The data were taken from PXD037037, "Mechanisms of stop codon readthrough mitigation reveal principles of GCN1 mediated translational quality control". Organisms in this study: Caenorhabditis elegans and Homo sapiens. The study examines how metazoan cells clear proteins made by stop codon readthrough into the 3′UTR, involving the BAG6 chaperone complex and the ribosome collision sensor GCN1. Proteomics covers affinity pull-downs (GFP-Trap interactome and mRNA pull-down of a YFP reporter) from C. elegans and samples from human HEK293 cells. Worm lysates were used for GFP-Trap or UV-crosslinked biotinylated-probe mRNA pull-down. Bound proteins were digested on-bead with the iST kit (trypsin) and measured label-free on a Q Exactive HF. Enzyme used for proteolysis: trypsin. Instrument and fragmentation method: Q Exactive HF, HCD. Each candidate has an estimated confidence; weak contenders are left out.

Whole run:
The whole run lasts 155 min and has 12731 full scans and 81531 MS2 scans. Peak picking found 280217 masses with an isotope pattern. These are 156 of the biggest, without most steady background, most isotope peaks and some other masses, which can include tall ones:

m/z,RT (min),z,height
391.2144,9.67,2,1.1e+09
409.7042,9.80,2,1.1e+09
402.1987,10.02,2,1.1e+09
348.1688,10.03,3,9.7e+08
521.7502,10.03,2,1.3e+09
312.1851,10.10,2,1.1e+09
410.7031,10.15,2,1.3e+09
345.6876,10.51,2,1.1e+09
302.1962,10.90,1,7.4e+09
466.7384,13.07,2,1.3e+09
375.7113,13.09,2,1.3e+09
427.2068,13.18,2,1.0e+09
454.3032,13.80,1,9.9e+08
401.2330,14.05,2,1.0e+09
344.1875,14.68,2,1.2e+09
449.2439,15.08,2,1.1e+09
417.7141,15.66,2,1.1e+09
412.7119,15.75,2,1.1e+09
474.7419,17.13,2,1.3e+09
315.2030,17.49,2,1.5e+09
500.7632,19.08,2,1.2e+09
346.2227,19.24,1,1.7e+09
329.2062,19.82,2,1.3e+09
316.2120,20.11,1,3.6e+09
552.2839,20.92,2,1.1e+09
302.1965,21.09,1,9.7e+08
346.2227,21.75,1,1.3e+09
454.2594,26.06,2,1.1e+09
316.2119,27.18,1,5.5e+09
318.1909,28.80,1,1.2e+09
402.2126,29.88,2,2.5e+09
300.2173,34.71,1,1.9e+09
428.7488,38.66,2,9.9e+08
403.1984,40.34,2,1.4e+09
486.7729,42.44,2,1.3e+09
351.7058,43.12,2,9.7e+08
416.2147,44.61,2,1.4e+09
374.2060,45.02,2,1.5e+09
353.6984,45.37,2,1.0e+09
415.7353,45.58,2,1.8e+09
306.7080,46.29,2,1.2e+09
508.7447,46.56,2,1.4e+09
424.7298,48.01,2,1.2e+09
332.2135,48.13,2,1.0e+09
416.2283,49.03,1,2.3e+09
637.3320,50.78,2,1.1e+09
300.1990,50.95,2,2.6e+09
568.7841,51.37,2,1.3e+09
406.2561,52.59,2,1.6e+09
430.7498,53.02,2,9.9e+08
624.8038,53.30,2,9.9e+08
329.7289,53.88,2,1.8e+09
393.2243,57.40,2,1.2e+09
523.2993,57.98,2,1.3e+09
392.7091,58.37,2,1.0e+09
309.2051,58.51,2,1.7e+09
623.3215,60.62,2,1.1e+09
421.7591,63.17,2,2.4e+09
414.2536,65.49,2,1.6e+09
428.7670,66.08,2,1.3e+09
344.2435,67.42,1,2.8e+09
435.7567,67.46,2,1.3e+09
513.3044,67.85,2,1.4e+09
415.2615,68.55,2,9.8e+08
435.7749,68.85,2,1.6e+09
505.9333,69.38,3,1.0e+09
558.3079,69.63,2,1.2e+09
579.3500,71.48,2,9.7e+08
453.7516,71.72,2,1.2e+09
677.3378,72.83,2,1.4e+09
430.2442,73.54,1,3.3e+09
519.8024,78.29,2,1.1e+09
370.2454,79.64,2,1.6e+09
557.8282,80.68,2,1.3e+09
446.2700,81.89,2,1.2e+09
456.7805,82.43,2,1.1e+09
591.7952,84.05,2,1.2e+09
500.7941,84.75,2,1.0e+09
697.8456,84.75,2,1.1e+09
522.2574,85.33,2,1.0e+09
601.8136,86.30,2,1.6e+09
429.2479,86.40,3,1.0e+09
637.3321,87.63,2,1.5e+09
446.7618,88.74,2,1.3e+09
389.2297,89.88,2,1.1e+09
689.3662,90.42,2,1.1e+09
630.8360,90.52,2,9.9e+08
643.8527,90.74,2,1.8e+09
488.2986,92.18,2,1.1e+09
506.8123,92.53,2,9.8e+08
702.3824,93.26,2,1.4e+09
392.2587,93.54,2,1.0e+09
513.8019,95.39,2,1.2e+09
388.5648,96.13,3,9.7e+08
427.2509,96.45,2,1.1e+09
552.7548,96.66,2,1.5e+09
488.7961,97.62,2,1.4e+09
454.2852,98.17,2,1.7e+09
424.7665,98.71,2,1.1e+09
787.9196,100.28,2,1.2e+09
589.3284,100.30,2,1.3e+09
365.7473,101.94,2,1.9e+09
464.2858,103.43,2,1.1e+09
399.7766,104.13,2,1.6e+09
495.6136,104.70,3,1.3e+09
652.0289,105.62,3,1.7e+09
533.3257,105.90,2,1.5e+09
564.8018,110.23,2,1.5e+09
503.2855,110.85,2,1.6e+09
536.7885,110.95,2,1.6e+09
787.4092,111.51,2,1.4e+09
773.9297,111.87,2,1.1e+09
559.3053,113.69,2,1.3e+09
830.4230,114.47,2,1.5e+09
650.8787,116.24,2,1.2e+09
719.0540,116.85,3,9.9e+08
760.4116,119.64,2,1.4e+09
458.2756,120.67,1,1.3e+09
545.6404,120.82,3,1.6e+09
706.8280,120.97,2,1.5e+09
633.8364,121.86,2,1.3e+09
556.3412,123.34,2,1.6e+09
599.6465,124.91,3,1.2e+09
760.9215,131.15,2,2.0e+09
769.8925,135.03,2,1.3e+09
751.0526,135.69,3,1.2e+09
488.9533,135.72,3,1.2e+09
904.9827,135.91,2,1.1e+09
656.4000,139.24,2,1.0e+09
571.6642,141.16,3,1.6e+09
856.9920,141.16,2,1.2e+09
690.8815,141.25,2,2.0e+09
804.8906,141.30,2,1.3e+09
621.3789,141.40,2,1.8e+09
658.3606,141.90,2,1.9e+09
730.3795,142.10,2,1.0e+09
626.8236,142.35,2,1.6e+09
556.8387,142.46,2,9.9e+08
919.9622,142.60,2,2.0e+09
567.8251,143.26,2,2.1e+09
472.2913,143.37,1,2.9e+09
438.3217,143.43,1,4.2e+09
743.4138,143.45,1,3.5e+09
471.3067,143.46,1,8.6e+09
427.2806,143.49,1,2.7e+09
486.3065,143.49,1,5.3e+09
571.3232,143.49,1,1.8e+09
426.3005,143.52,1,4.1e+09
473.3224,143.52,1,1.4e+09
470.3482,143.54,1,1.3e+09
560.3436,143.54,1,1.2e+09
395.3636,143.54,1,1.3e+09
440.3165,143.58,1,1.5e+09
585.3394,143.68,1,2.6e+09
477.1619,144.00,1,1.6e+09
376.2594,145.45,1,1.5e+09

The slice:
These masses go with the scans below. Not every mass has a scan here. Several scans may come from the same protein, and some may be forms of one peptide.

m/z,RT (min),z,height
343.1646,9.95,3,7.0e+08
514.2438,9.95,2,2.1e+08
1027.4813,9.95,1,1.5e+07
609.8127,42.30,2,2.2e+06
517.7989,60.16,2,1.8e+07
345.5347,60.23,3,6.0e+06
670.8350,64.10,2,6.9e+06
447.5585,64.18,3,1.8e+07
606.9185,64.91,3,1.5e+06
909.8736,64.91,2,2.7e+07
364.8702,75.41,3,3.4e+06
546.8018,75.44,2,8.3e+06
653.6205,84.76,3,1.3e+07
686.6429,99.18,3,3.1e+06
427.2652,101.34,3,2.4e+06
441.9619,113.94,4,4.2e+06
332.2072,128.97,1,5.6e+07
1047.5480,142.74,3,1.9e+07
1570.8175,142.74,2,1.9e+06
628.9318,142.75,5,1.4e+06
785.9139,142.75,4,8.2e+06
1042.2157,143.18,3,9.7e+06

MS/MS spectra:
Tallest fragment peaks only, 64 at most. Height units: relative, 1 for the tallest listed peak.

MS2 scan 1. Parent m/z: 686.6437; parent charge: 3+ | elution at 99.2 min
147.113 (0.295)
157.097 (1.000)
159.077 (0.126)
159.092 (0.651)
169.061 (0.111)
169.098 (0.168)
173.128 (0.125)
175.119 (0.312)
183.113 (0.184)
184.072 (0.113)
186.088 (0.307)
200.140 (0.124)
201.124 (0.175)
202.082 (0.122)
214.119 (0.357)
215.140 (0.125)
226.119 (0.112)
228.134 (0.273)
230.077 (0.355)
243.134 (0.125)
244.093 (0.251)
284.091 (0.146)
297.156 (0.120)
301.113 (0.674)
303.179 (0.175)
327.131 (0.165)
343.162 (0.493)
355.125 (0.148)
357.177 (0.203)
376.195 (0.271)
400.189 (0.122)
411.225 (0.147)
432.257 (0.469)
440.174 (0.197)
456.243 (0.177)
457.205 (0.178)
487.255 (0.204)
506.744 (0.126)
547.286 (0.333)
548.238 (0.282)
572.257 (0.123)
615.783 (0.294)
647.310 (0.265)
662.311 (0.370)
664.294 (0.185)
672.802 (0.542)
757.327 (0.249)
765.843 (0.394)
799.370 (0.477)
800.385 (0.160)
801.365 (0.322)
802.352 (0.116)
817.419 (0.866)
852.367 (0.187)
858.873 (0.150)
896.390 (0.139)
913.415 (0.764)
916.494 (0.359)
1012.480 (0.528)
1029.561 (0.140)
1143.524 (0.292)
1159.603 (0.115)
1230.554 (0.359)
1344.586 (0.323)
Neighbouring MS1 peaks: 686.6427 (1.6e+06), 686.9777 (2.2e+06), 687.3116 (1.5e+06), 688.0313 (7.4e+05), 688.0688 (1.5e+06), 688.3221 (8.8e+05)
Fragment annotation: 157.10 = b2 | 913.42 = y8 | 301.11 = int. AND | 159.09 = immonium W | 672.80 = y12(2+) | 1012.48 = y9 | 799.37 = y7 | 432.26 = y4 | 765.84 = y13(2+) | 662.31 = y6 | 1230.55 = y11 | 214.12 = int. VN | 230.08 = int. ND | 547.29 = y5 | 1344.59 = y12 | 801.37 = y14(2+) | 186.09 = int. AN | 615.78 = y11(2+) | 1143.52 = y10 | 228.13 = b3 | 757.33 = y13-NH3(2+) | 440.17 = b5-NH3 | 664.29 = y12-NH3(2+) | 457.21 = b5 | 858.87 = y15(2+) | 896.39 = y8-NH3 | 506.74 = y9(2+) | 159.08 = int. SA | 200.14 = a3 | 400.19 = y7(2+) | 202.08 = int. NS | 184.07 = int. NS-H2O
Candidate peptides:
1) GVANDAWNSMVNHDDSARV 0.99

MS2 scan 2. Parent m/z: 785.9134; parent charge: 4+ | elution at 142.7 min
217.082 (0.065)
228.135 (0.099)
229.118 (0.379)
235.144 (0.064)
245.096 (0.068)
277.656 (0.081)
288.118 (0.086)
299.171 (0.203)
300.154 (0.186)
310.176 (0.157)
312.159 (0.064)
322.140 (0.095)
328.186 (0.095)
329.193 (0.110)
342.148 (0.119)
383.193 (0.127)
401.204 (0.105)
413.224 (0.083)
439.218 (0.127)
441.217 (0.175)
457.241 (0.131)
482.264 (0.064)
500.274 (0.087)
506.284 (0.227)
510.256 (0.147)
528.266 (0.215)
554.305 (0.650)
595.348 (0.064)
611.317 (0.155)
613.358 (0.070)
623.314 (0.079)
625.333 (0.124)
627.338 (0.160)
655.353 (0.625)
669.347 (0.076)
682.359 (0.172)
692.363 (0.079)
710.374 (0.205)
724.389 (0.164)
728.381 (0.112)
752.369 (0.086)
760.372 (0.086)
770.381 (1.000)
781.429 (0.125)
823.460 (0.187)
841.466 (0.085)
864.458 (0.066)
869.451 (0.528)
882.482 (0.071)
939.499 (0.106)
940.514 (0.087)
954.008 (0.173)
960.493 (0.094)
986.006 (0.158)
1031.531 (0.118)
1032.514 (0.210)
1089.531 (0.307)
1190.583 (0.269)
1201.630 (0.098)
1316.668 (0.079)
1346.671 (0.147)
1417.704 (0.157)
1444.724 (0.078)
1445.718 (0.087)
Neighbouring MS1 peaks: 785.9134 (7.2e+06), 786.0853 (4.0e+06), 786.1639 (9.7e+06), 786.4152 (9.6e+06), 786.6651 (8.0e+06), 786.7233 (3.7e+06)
Fragment annotation: 770.38 = y7 | 554.31 = y5 | 655.35 = y6 | 869.45 = y8 | 229.12 = b2 | 1089.53 = y10 | 1190.58 = y11 | 528.27 = b5 | 1032.51 = y9 | 710.37 = b7-H2O | 823.46 = b8-H2O | 300.15 = int. VEA | 441.22 = int. PPM(+15.99)V | 954.01 = y19-CH4SO(2+) | 627.34 = b6 | 986.01 = y19(2+) | 310.18 = b3-H2O | 1417.70 = y14 | 1346.67 = y13 | 510.26 = b5-H2O | 439.22 = b4-H2O | 342.15 = int. PPM(+15.99) | 728.38 = b7 | 329.19 = y3 | 401.20 = int. EAVT | 228.14 = int. AGV | 322.14 = int. TGY | 328.19 = b3 | 500.27 = a5 | 752.37 = y7-H2O | 841.47 = b8 | 277.66 = y5(2+) | 245.10 = int. PM(+15.99) | 217.08 = int. DT
Candidate peptides:
1) EVVEAVTIVETPPM(+15.99)VIAGVTGYVDTPQGPR 0.99
Probably co-isolated: AINLSEALVENGLASLHFTAER, 3+, precursor 785.75. Ions: 299.17 = b3 | 623.31 = y5 | 760.37 = y6 | 960.49 = y8 | 1031.53 = y9 | 1201.63 = y11 | 1444.72 = y13

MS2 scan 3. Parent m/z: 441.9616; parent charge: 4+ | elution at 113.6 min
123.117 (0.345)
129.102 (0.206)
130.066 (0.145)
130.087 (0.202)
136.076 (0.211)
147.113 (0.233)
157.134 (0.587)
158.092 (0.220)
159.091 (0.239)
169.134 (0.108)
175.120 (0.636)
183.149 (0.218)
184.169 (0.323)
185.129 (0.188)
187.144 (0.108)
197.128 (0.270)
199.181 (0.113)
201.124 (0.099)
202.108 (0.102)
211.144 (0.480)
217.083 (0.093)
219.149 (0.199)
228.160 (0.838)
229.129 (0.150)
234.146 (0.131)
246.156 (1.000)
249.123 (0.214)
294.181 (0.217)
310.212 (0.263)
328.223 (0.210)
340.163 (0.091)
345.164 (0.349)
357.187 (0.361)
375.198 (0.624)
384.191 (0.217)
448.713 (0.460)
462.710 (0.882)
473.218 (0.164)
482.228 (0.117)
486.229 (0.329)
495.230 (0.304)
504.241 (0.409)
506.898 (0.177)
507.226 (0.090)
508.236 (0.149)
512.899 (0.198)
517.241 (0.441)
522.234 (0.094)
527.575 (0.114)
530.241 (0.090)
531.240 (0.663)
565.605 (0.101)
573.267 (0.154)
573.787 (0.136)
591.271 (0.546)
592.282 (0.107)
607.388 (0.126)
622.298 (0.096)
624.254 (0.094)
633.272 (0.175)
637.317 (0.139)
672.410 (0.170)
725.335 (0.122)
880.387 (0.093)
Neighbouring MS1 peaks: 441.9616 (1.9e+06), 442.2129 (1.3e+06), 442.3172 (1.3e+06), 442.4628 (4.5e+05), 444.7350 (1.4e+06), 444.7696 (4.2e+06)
Fragment annotation: 246.16 = y2 | 531.24 = b9(2+) | 175.12 = y1 | 375.20 = y3 | 157.13 = a2 | 591.27 = y5 | 504.24 = y4 | 357.19 = y3-H2O | 486.23 = y4-H2O | 159.09 = immonium W | 158.09 = y1-NH3 | 185.13 = b2 | 633.27 = y10(2+) | 573.27 = y5-H2O | 229.13 = y2-NH3 | 527.58 = y13(3+) | 622.30 = b11-H2O(2+) | 522.23 = b9-H2O(2+) | 624.25 = y10-H2O(2+)
Candidate peptides:
1) ALTTIWAEHLSEEAR with a calcium ion in place of two protons (+37.947 Da); the site is not settled 0.90

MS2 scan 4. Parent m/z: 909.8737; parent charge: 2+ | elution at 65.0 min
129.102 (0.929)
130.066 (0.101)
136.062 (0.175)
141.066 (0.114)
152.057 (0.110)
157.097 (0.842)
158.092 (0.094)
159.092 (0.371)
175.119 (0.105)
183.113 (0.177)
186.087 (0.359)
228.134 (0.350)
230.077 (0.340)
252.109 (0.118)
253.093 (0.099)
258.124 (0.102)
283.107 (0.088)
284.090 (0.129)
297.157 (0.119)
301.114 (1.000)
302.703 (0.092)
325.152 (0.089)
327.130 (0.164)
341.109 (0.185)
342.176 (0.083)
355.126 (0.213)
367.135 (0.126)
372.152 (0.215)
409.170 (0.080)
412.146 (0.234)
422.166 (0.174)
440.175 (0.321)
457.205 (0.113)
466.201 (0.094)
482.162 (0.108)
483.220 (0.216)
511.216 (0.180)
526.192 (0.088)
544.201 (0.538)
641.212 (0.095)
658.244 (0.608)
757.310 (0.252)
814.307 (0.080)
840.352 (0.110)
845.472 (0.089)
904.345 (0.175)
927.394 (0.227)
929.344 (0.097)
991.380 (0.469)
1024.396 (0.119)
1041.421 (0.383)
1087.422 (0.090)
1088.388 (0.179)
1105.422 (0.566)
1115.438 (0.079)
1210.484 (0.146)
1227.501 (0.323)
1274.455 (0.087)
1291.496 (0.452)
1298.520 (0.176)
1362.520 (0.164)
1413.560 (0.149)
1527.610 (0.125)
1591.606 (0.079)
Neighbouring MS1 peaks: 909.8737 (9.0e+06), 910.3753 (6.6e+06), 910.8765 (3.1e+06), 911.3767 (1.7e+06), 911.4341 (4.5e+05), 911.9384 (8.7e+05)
Against scan 1, this peptide measures about 239.18 Da lighter. Recurring here: scan 1's b2, b3 and b5. Shifted by that mass: scan 1's y10 to 904.35 (y8 here), y11 to 991.38 (y9 here), y12 to 1105.42 (y10 here).
Fragment annotation: 301.11 = int. AND | 129.10 = a2 | 157.10 = b2 | 658.24 = y6 | 1105.42 = y10 | 544.20 = y5 | 991.38 = y9 | 1291.50 = y11 | 1041.42 = y10-CH4SO | 159.09 = immonium W | 186.09 = int. AN | 228.13 = b3 | 230.08 = int. ND | 1227.50 = y11-CH4SO | 440.18 = b5-NH3 | 757.31 = y7 | 372.15 = int. ANDA | 511.22 = b6-NH3 | 1088.39 = y10-NH3 | 904.35 = y8 | 1362.52 = y12 | 1413.56 = y13-CH4SO | 367.14 = int. NHD | 1527.61 = b14 | 252.11 = int. NH | 457.21 = b5 | 840.35 = y8-CH4SO | 482.16 = int. NHDD | 258.12 = int. AW | 253.09 = int. HD | 641.21 = y6-NH3 | 466.20 = int. VNHD | 158.09 = int. AN-CO | 1087.42 = y10-H2O | 325.15 = b4-NH3 | 526.19 = y5-H2O | 1274.46 = y11-NH3 | 342.18 = b4 | 1591.61 = y14
Candidate peptides:
1) GVANDAWNSM(+15.99)VNHDDSA 0.99

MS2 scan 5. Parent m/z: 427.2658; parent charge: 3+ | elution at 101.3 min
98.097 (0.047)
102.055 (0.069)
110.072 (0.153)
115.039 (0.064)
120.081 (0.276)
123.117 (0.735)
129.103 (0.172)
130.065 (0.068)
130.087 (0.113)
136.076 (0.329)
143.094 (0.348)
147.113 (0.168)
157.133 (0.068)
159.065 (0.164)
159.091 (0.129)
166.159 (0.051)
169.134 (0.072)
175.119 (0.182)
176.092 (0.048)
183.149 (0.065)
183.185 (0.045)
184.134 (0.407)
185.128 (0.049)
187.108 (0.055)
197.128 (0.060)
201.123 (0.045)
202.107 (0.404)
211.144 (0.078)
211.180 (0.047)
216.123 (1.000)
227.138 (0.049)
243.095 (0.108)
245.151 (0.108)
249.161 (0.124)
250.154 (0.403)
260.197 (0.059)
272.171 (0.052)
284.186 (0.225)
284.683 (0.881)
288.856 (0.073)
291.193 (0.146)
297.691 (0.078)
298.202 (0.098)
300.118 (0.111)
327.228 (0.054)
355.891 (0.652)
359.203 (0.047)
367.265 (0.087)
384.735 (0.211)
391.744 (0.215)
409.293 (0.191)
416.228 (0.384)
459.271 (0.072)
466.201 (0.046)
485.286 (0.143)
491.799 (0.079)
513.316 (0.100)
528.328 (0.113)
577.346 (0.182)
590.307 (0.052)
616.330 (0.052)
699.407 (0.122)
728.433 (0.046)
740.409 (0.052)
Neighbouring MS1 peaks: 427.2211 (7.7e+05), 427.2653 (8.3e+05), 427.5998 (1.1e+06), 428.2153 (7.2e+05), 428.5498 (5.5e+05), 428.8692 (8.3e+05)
Fragment annotation: no ion series assigned
Candidate peptides: no confident match

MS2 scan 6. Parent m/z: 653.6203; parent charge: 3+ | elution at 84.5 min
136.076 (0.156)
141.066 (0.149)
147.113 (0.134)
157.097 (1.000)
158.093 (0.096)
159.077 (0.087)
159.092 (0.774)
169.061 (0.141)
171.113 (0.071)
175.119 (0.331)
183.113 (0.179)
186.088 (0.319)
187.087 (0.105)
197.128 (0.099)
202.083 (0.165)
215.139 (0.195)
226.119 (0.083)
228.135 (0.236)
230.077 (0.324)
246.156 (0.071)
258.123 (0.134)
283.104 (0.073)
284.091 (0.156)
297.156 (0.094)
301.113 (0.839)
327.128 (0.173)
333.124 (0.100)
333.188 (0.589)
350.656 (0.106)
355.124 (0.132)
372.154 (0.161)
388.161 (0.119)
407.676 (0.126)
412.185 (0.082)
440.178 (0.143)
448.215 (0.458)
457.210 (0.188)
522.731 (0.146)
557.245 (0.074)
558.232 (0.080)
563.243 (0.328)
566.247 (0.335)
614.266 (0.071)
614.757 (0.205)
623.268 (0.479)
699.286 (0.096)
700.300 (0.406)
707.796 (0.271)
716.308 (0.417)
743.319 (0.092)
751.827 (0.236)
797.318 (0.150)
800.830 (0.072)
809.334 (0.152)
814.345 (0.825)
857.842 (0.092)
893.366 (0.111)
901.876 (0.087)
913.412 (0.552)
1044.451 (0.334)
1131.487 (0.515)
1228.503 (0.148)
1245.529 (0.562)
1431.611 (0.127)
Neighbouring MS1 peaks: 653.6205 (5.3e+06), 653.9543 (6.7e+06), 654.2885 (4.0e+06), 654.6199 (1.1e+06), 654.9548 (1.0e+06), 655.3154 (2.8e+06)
Compared with scan 1, the neutral mass is about 99.07 Da lighter. Shared peaks include that scan's b2, b3 and b5. Moved by the same mass, divided by the ion's charge: scan 1's y4 to 333.19 (y3 here), y5 to 448.22 (y4 here), y6 to 563.24 (y5 here), y7 to 700.30 (y6 here), y7(2+) to 350.66 (y6(2+) here).
Fragment annotation: 157.10 = b2 | 301.11 = int. AND | 814.35 = y7 | 159.09 = immonium W | 333.19 = y3 | 1245.53 = y11 | 913.41 = y8 | 1131.49 = y10 | 623.27 = y11(2+) | 448.22 = y4 | 716.31 = y12(2+) | 700.30 = y6 | 566.25 = y10(2+) | 1044.45 = y9 | 175.12 = y1 | 563.24 = y5 | 230.08 = int. ND | 186.09 = int. AN | 707.80 = y12-NH3(2+) | 228.14 = b3 | 751.83 = y13(2+) | 614.76 = y11-NH3(2+) | 457.21 = b5 | 202.08 = int. NS | 372.15 = int. ANDA | 809.33 = y14(2+) | 797.32 = y7-NH3 | 141.07 = int. SA-H2O | 1228.50 = y11-NH3 | 522.73 = y9(2+) | 440.18 = b5-NH3 | 258.12 = int. AW | 1431.61 = y12 | 407.68 = y7(2+) | 388.16 = int. WNS | 893.37 = y16-NH3(2+) | 350.66 = y6(2+) | 333.12 = int. NSM | 158.09 = y1-NH3 | 857.84 = y15-NH3(2+) | 743.32 = y13-NH3(2+) | 901.88 = y16(2+) | 159.08 = int. SA | 557.25 = y10-H2O(2+) | 800.83 = y14-NH3(2+) | 171.11 = int. VA | 246.16 = y2 | 614.27 = y11-H2O(2+)
Candidate peptides:
1) GVANDAWNSMVNHDDSAR 0.99

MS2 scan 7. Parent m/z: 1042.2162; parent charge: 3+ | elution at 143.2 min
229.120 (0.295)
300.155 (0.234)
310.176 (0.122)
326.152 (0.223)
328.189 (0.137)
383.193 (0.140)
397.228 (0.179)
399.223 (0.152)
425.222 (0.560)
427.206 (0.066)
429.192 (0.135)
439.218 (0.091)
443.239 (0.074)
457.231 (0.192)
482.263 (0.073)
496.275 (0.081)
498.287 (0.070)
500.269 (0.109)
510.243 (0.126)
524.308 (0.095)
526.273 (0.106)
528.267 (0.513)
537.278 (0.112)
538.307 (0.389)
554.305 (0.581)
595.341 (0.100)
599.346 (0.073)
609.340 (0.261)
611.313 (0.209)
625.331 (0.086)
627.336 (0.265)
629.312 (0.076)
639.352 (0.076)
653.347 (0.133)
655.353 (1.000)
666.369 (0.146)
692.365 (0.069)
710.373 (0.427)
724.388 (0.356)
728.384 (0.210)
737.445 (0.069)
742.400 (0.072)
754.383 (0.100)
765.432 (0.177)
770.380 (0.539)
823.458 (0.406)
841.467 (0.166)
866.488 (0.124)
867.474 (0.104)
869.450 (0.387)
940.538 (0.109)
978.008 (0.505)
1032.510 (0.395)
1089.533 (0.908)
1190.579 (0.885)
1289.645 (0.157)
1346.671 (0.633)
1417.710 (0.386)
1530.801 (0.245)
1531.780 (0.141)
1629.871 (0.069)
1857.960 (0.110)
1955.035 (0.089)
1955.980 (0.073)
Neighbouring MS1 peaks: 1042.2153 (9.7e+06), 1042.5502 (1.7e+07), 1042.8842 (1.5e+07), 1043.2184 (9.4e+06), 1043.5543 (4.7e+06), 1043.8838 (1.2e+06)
Against scan 2, this peptide measures about 16.00 Da lighter. Recurring here: scan 2's y6, y7, y8, y9, y10, y11, y13 and y14. Moved by the same mass, divided by the ion's charge: that scan's y19(2+) to 978.01.
Fragment annotation: 655.35 = y6 | 1089.53 = y10 | 1190.58 = y11 | 1346.67 = y13 | 554.31 = y5 | 425.22 = int. PPMV | 770.38 = y7 | 528.27 = b5 | 978.01 = y19(2+) | 710.37 = b7-H2O | 823.46 = b8-H2O | 1032.51 = y9 | 538.31 = int. PPMVI | 869.45 = y8 | 1417.71 = y14 | 229.12 = b2 | 627.34 = b6 | 609.34 = int. PPMVIA | 1530.80 = y15 | 300.16 = int. VEA | 326.15 = int. PPM | 728.38 = b7 | 457.23 = b4 | 841.47 = b8 | 1289.65 = y12 | 399.22 = int. VVEA | 328.19 = b3 | 310.18 = b3-H2O | 537.28 = y5-NH3 | 1857.96 = y18 | 500.27 = a5 | 940.54 = b9 | 439.22 = b4-H2O | 1629.87 = y16
Candidate peptides:
1) EVVEAVTIVETPPMVIAGVTGYVDTPQGPR 0.99

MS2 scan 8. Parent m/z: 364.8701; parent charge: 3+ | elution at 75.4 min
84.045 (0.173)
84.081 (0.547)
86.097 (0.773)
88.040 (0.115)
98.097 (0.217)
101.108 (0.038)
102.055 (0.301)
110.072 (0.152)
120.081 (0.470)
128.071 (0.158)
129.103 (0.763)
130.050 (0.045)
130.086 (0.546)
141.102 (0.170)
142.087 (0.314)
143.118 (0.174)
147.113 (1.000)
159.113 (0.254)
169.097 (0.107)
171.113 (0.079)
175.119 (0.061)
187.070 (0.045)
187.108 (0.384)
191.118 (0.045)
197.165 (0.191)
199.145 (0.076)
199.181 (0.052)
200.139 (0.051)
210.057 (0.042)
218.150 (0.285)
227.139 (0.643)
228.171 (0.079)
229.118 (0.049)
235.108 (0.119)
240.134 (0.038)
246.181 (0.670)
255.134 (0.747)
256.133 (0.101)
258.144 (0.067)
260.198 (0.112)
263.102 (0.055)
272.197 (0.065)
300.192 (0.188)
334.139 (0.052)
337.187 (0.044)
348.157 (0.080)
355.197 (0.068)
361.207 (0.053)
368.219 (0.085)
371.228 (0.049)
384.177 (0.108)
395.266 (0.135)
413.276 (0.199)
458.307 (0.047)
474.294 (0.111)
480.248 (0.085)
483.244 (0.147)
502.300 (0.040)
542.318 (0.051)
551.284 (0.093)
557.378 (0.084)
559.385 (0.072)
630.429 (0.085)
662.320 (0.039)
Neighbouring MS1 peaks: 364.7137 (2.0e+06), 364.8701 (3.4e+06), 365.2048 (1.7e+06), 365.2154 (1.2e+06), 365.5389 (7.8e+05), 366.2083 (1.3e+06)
Fragment annotation: 147.11 = y1 | 86.10 = immonium L/I | 129.10 = y1-H2O | 84.08 = immonium K-NH3 | 130.09 = y1-NH3 | 120.08 = immonium F | 142.09 = b2-NH3(2+) | 102.06 = immonium E | 218.15 = y2 | 159.11 = a1 | 413.28 = b3 | 300.19 = b2 | 84.05 = immonium E-H2O | 395.27 = b3-H2O | 88.04 = immonium D | 551.28 = y5 | 480.25 = y4 | 272.20 = a2 | 334.14 = int. ADF | 542.32 = b4 | 200.14 = y2-H2O | 662.32 = y6-H2O | 101.11 = immonium K
Candidate peptides:
1) K(+58.01)LIEADFAK 0.75
2) something unlisted 0.25

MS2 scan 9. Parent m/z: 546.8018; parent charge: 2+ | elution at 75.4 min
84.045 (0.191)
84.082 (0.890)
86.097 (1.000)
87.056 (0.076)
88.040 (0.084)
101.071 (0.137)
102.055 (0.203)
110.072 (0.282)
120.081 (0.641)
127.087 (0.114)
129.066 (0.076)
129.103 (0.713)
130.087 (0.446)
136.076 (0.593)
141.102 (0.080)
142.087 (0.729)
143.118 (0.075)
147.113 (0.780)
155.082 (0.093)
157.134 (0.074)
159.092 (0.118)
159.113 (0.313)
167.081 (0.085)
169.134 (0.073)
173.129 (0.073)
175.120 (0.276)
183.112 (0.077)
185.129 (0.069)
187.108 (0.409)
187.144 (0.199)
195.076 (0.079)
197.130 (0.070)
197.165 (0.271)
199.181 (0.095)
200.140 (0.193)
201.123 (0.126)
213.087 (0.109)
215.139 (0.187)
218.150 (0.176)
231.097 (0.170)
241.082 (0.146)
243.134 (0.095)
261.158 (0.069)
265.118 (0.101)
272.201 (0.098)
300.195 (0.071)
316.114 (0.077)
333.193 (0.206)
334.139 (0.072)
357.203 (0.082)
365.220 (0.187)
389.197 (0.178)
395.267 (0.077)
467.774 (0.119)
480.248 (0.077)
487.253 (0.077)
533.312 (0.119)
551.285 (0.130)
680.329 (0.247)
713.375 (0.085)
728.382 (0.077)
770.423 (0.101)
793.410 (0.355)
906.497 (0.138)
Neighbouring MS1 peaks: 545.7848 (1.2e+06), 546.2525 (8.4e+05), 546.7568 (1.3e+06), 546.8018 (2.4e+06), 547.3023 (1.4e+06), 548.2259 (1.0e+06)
Fragment annotation: 86.10 = immonium L/I | 84.08 = immonium K-NH3 | 147.11 = y1 | 129.10 = y1-H2O | 120.08 = immonium F | 130.09 = y1-NH3 | 793.41 = y7 | 159.11 = a1 | 680.33 = y6 | 102.06 = immonium E | 200.14 = y2-H2O | 84.05 = immonium E-H2O | 365.22 = y3 | 218.15 = y2 | 906.50 = y8 | 551.29 = y5 | 201.12 = y2-NH3 | 272.20 = a2 | 88.04 = immonium D | 395.27 = b3-H2O | 728.38 = b6 | 316.11 = int. EAD | 480.25 = y4 | 334.14 = int. ADF | 300.20 = b2
Candidate peptides:
1) K(+58.01)LIEADFAK 0.75
2) something unlisted 0.25

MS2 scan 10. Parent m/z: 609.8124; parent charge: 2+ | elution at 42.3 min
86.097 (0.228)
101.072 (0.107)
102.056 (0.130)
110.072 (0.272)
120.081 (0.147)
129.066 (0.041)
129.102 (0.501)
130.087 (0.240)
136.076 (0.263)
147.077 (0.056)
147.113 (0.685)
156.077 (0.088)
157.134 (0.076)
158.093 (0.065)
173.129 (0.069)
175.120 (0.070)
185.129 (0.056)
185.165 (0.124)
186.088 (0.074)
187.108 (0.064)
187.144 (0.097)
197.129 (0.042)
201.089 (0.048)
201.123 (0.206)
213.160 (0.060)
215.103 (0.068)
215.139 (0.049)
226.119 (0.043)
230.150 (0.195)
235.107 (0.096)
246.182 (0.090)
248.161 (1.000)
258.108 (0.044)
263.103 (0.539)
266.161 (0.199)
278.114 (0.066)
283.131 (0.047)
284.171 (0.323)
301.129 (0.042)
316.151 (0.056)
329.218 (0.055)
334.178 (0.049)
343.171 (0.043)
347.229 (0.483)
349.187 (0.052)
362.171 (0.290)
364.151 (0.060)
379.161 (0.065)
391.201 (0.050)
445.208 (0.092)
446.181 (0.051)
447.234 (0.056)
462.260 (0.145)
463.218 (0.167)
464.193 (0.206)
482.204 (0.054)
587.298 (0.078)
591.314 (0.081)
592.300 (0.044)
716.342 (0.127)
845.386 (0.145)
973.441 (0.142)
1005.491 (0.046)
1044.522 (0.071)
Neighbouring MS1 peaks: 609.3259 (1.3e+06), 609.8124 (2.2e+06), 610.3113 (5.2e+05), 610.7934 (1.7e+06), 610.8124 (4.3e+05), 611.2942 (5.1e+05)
Fragment annotation: 147.11 = y1 | 129.10 = y1-H2O | 130.09 = y1-NH3 | 86.10 = immonium L/I | 845.39 = b7 | 973.44 = b8 | 102.06 = immonium E | 716.34 = b6 | 101.07 = immonium Q | 246.18 = y2 | 587.30 = b5 | 343.17 = b3
Candidate peptides:
1) RADMLEEQVK 0.99

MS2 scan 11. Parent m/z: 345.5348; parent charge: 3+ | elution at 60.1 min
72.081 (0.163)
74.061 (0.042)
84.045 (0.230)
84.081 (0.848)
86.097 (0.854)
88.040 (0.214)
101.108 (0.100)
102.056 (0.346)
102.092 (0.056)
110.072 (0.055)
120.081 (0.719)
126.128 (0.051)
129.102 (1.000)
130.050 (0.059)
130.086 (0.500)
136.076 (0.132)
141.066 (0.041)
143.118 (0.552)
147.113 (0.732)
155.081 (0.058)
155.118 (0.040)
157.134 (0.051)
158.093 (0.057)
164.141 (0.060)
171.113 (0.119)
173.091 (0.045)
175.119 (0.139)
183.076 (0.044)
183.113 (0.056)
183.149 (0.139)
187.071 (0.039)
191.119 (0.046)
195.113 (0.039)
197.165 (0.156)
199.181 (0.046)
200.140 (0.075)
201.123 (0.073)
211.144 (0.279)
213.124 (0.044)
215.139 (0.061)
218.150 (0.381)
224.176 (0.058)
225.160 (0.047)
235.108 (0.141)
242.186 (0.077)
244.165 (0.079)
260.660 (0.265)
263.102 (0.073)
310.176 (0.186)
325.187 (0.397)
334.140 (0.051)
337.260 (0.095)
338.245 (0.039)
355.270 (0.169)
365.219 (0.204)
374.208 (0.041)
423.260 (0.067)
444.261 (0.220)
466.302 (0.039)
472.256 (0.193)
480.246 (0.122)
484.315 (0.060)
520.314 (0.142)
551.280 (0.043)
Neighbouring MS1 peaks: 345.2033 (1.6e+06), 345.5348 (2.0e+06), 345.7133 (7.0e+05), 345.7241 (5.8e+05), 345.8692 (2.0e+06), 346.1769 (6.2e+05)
Fragment annotation: 129.10 = y1-H2O | 86.10 = immonium L/I | 84.08 = immonium K-NH3 | 147.11 = y1 | 120.08 = immonium F | 130.09 = y1-NH3 | 218.15 = y2 | 102.06 = immonium E | 84.05 = immonium E-H2O | 88.04 = immonium D | 365.22 = y3 | 355.27 = b3 | 480.25 = y4 | 101.11 = a1 | 337.26 = b3-H2O | 242.19 = b2 | 200.14 = y2-H2O | 201.12 = y2-NH3 | 484.32 = b4 | 224.18 = b2-H2O | 183.11 = y3(2+) | 334.14 = int. ADF | 225.16 = b2-NH3 | 551.28 = y5 | 74.06 = y1(2+) | 338.25 = b3-NH3 | 466.30 = b4-H2O
Candidate peptides:
1) KLIEADFAK 0.99

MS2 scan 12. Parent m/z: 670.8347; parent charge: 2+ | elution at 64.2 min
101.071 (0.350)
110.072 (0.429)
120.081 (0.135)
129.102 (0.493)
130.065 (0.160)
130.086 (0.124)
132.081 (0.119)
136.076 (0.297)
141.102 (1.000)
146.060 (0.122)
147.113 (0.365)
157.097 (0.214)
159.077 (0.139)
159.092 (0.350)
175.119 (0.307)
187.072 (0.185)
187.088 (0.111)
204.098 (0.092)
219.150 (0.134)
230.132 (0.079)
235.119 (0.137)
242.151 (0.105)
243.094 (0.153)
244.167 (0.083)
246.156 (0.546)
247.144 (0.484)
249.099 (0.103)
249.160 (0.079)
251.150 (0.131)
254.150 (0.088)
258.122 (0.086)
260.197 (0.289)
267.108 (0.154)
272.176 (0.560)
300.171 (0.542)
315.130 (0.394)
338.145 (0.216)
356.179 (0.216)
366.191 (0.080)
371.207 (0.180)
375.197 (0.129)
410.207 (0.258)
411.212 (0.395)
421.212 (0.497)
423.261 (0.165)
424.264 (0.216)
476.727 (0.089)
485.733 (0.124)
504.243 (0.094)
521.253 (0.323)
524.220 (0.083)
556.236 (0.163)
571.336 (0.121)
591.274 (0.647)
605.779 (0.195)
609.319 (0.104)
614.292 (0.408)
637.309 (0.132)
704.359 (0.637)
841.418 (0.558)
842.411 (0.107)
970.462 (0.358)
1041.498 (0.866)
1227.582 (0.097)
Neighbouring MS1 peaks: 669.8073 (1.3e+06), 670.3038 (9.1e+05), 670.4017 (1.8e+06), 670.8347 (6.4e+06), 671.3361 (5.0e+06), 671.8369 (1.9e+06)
Relative to scan 3, this peptide measures about 424.16 Da lighter. The peaks in common include that scan's y1, y2, y3, y4 and y5.
Fragment annotation: 1041.50 = y9 | 591.27 = y5 | 704.36 = y6 | 272.18 = a2 | 841.42 = y7 | 246.16 = y2 | 300.17 = b2 | 421.21 = y7(2+) | 110.07 = immonium H | 614.29 = y10(2+) | 970.46 = y8 | 159.09 = immonium W | 521.25 = y9(2+) | 175.12 = y1 | 410.21 = b7-H2O(2+) | 338.15 = int. AEH | 605.78 = y10-NH3(2+) | 371.21 = b3 | 267.11 = int. EH | 637.31 = b5 | 251.15 = int. HL | 375.20 = y3 | 485.73 = y8(2+) | 609.32 = a5 | 249.10 = int. EH-H2O | 1227.58 = y10 | 504.24 = y4 | 476.73 = y8-H2O(2+) | 258.12 = int. WA
Candidate peptides:
1) IWAEHLSEEAR 0.99

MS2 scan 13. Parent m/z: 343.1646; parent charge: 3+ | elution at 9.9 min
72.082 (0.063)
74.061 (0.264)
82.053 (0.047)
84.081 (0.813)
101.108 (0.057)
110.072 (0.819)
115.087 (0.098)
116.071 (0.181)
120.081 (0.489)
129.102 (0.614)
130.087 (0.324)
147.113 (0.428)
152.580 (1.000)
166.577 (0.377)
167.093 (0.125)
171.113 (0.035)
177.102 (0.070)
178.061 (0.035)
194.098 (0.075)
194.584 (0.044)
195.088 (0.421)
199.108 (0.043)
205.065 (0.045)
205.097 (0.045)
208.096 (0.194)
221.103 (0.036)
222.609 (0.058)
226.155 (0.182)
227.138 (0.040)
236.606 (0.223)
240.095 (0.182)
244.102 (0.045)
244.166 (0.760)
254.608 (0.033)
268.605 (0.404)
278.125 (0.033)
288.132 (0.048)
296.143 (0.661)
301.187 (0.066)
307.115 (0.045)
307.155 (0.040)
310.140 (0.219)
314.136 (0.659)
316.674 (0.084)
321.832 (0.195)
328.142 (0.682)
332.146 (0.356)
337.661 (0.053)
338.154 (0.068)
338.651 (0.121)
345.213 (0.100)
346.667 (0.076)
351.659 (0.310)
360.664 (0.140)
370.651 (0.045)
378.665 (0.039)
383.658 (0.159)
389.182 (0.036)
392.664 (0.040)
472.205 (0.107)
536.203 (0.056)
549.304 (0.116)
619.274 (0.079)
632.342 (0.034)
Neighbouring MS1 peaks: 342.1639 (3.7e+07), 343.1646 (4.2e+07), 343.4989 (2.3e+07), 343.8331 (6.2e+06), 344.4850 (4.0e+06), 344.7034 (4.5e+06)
Fragment annotation: 110.07 = immonium H | 84.08 = immonium K-NH3 | 244.17 = y2 | 314.14 = b3-H2O | 129.10 = y1-H2O | 120.08 = immonium F | 147.11 = y1 | 195.09 = b2 | 268.61 = b5(2+) | 166.58 = b3(2+) | 332.15 = b3 | 130.09 = y1-NH3 | 74.06 = y1(2+) | 321.83 = precursor-CH4SO(3+) | 240.10 = b4(2+) | 226.16 = y2-H2O | 383.66 = b7-H2O(2+) | 167.09 = a2 | 549.30 = y5 | 472.21 = b5-CH4SO | 345.21 = y3 | 619.27 = b6-CH4SO | 177.10 = int. GF-CO | 101.11 = immonium K | 536.20 = b5 | 205.07 = int. M(+15.99)G | 205.10 = int. GF | 199.11 = int. TP | 392.66 = b7(2+) | 227.14 = y2-NH3 | 171.11 = int. TP-CO | 632.34 = y6-CH4SO
Candidate peptides:
1) HGHM(+15.99)GFTPK 0.99

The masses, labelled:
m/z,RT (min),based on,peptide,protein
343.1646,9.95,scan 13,HGHM(+15.99)GFTPK,rpl-3
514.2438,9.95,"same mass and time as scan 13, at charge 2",HGHM(+15.99)GFTPK,rpl-3
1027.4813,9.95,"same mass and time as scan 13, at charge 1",HGHM(+15.99)GFTPK,rpl-3
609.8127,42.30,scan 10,RADMLEEQVK,Transmembrane protein 245 (Q21453)
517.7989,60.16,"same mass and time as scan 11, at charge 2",KLIEADFAK,rpl-3
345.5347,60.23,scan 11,KLIEADFAK,rpl-3
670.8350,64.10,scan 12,IWAEHLSEEAR,rpl-3
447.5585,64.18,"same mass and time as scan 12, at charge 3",IWAEHLSEEAR,rpl-3
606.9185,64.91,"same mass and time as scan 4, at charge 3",GVANDAWNSM(+15.99)VNHDDSA,col-80
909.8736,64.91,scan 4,GVANDAWNSM(+15.99)VNHDDSA,col-80
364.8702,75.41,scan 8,K(+58.01)LIEADFAK (uncertain),"rpl-3, if the peptide is right"
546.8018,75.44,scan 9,K(+58.01)LIEADFAK (uncertain),"rpl-3, if the peptide is right"
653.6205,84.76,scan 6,GVANDAWNSMVNHDDSAR,col-80
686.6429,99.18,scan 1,GVANDAWNSMVNHDDSARV,col-80
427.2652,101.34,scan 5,unassigned,-
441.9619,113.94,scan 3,ALTTIWAEHLSEEAR with a calcium ion in place of two protons (+37.947 Da); the site is not settled,rpl-3
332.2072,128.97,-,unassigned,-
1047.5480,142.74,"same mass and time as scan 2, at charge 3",EVVEAVTIVETPPM(+15.99)VIAGVTGYVDTPQGPR,rpl-3
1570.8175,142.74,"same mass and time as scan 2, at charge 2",EVVEAVTIVETPPM(+15.99)VIAGVTGYVDTPQGPR,rpl-3
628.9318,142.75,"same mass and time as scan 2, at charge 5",EVVEAVTIVETPPM(+15.99)VIAGVTGYVDTPQGPR,rpl-3
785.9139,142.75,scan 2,EVVEAVTIVETPPM(+15.99)VIAGVTGYVDTPQGPR,rpl-3
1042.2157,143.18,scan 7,EVVEAVTIVETPPMVIAGVTGYVDTPQGPR,rpl-3

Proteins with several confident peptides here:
- Scans 1, 4 and 6: 3 peptides of Putative cuticle collagen 80 (col-80, Q09456). These scans cover residues 47-65 of its 317 residues.
- Scans 2, 3, 7, 11, 12 and 13: 5 peptides of Large ribosomal subunit protein uL3 (rpl-3, P50880). These scans cover residues 11-19, 71-115 and 144-152 of its 401 residues. Scans 8 and 9 may belong here too.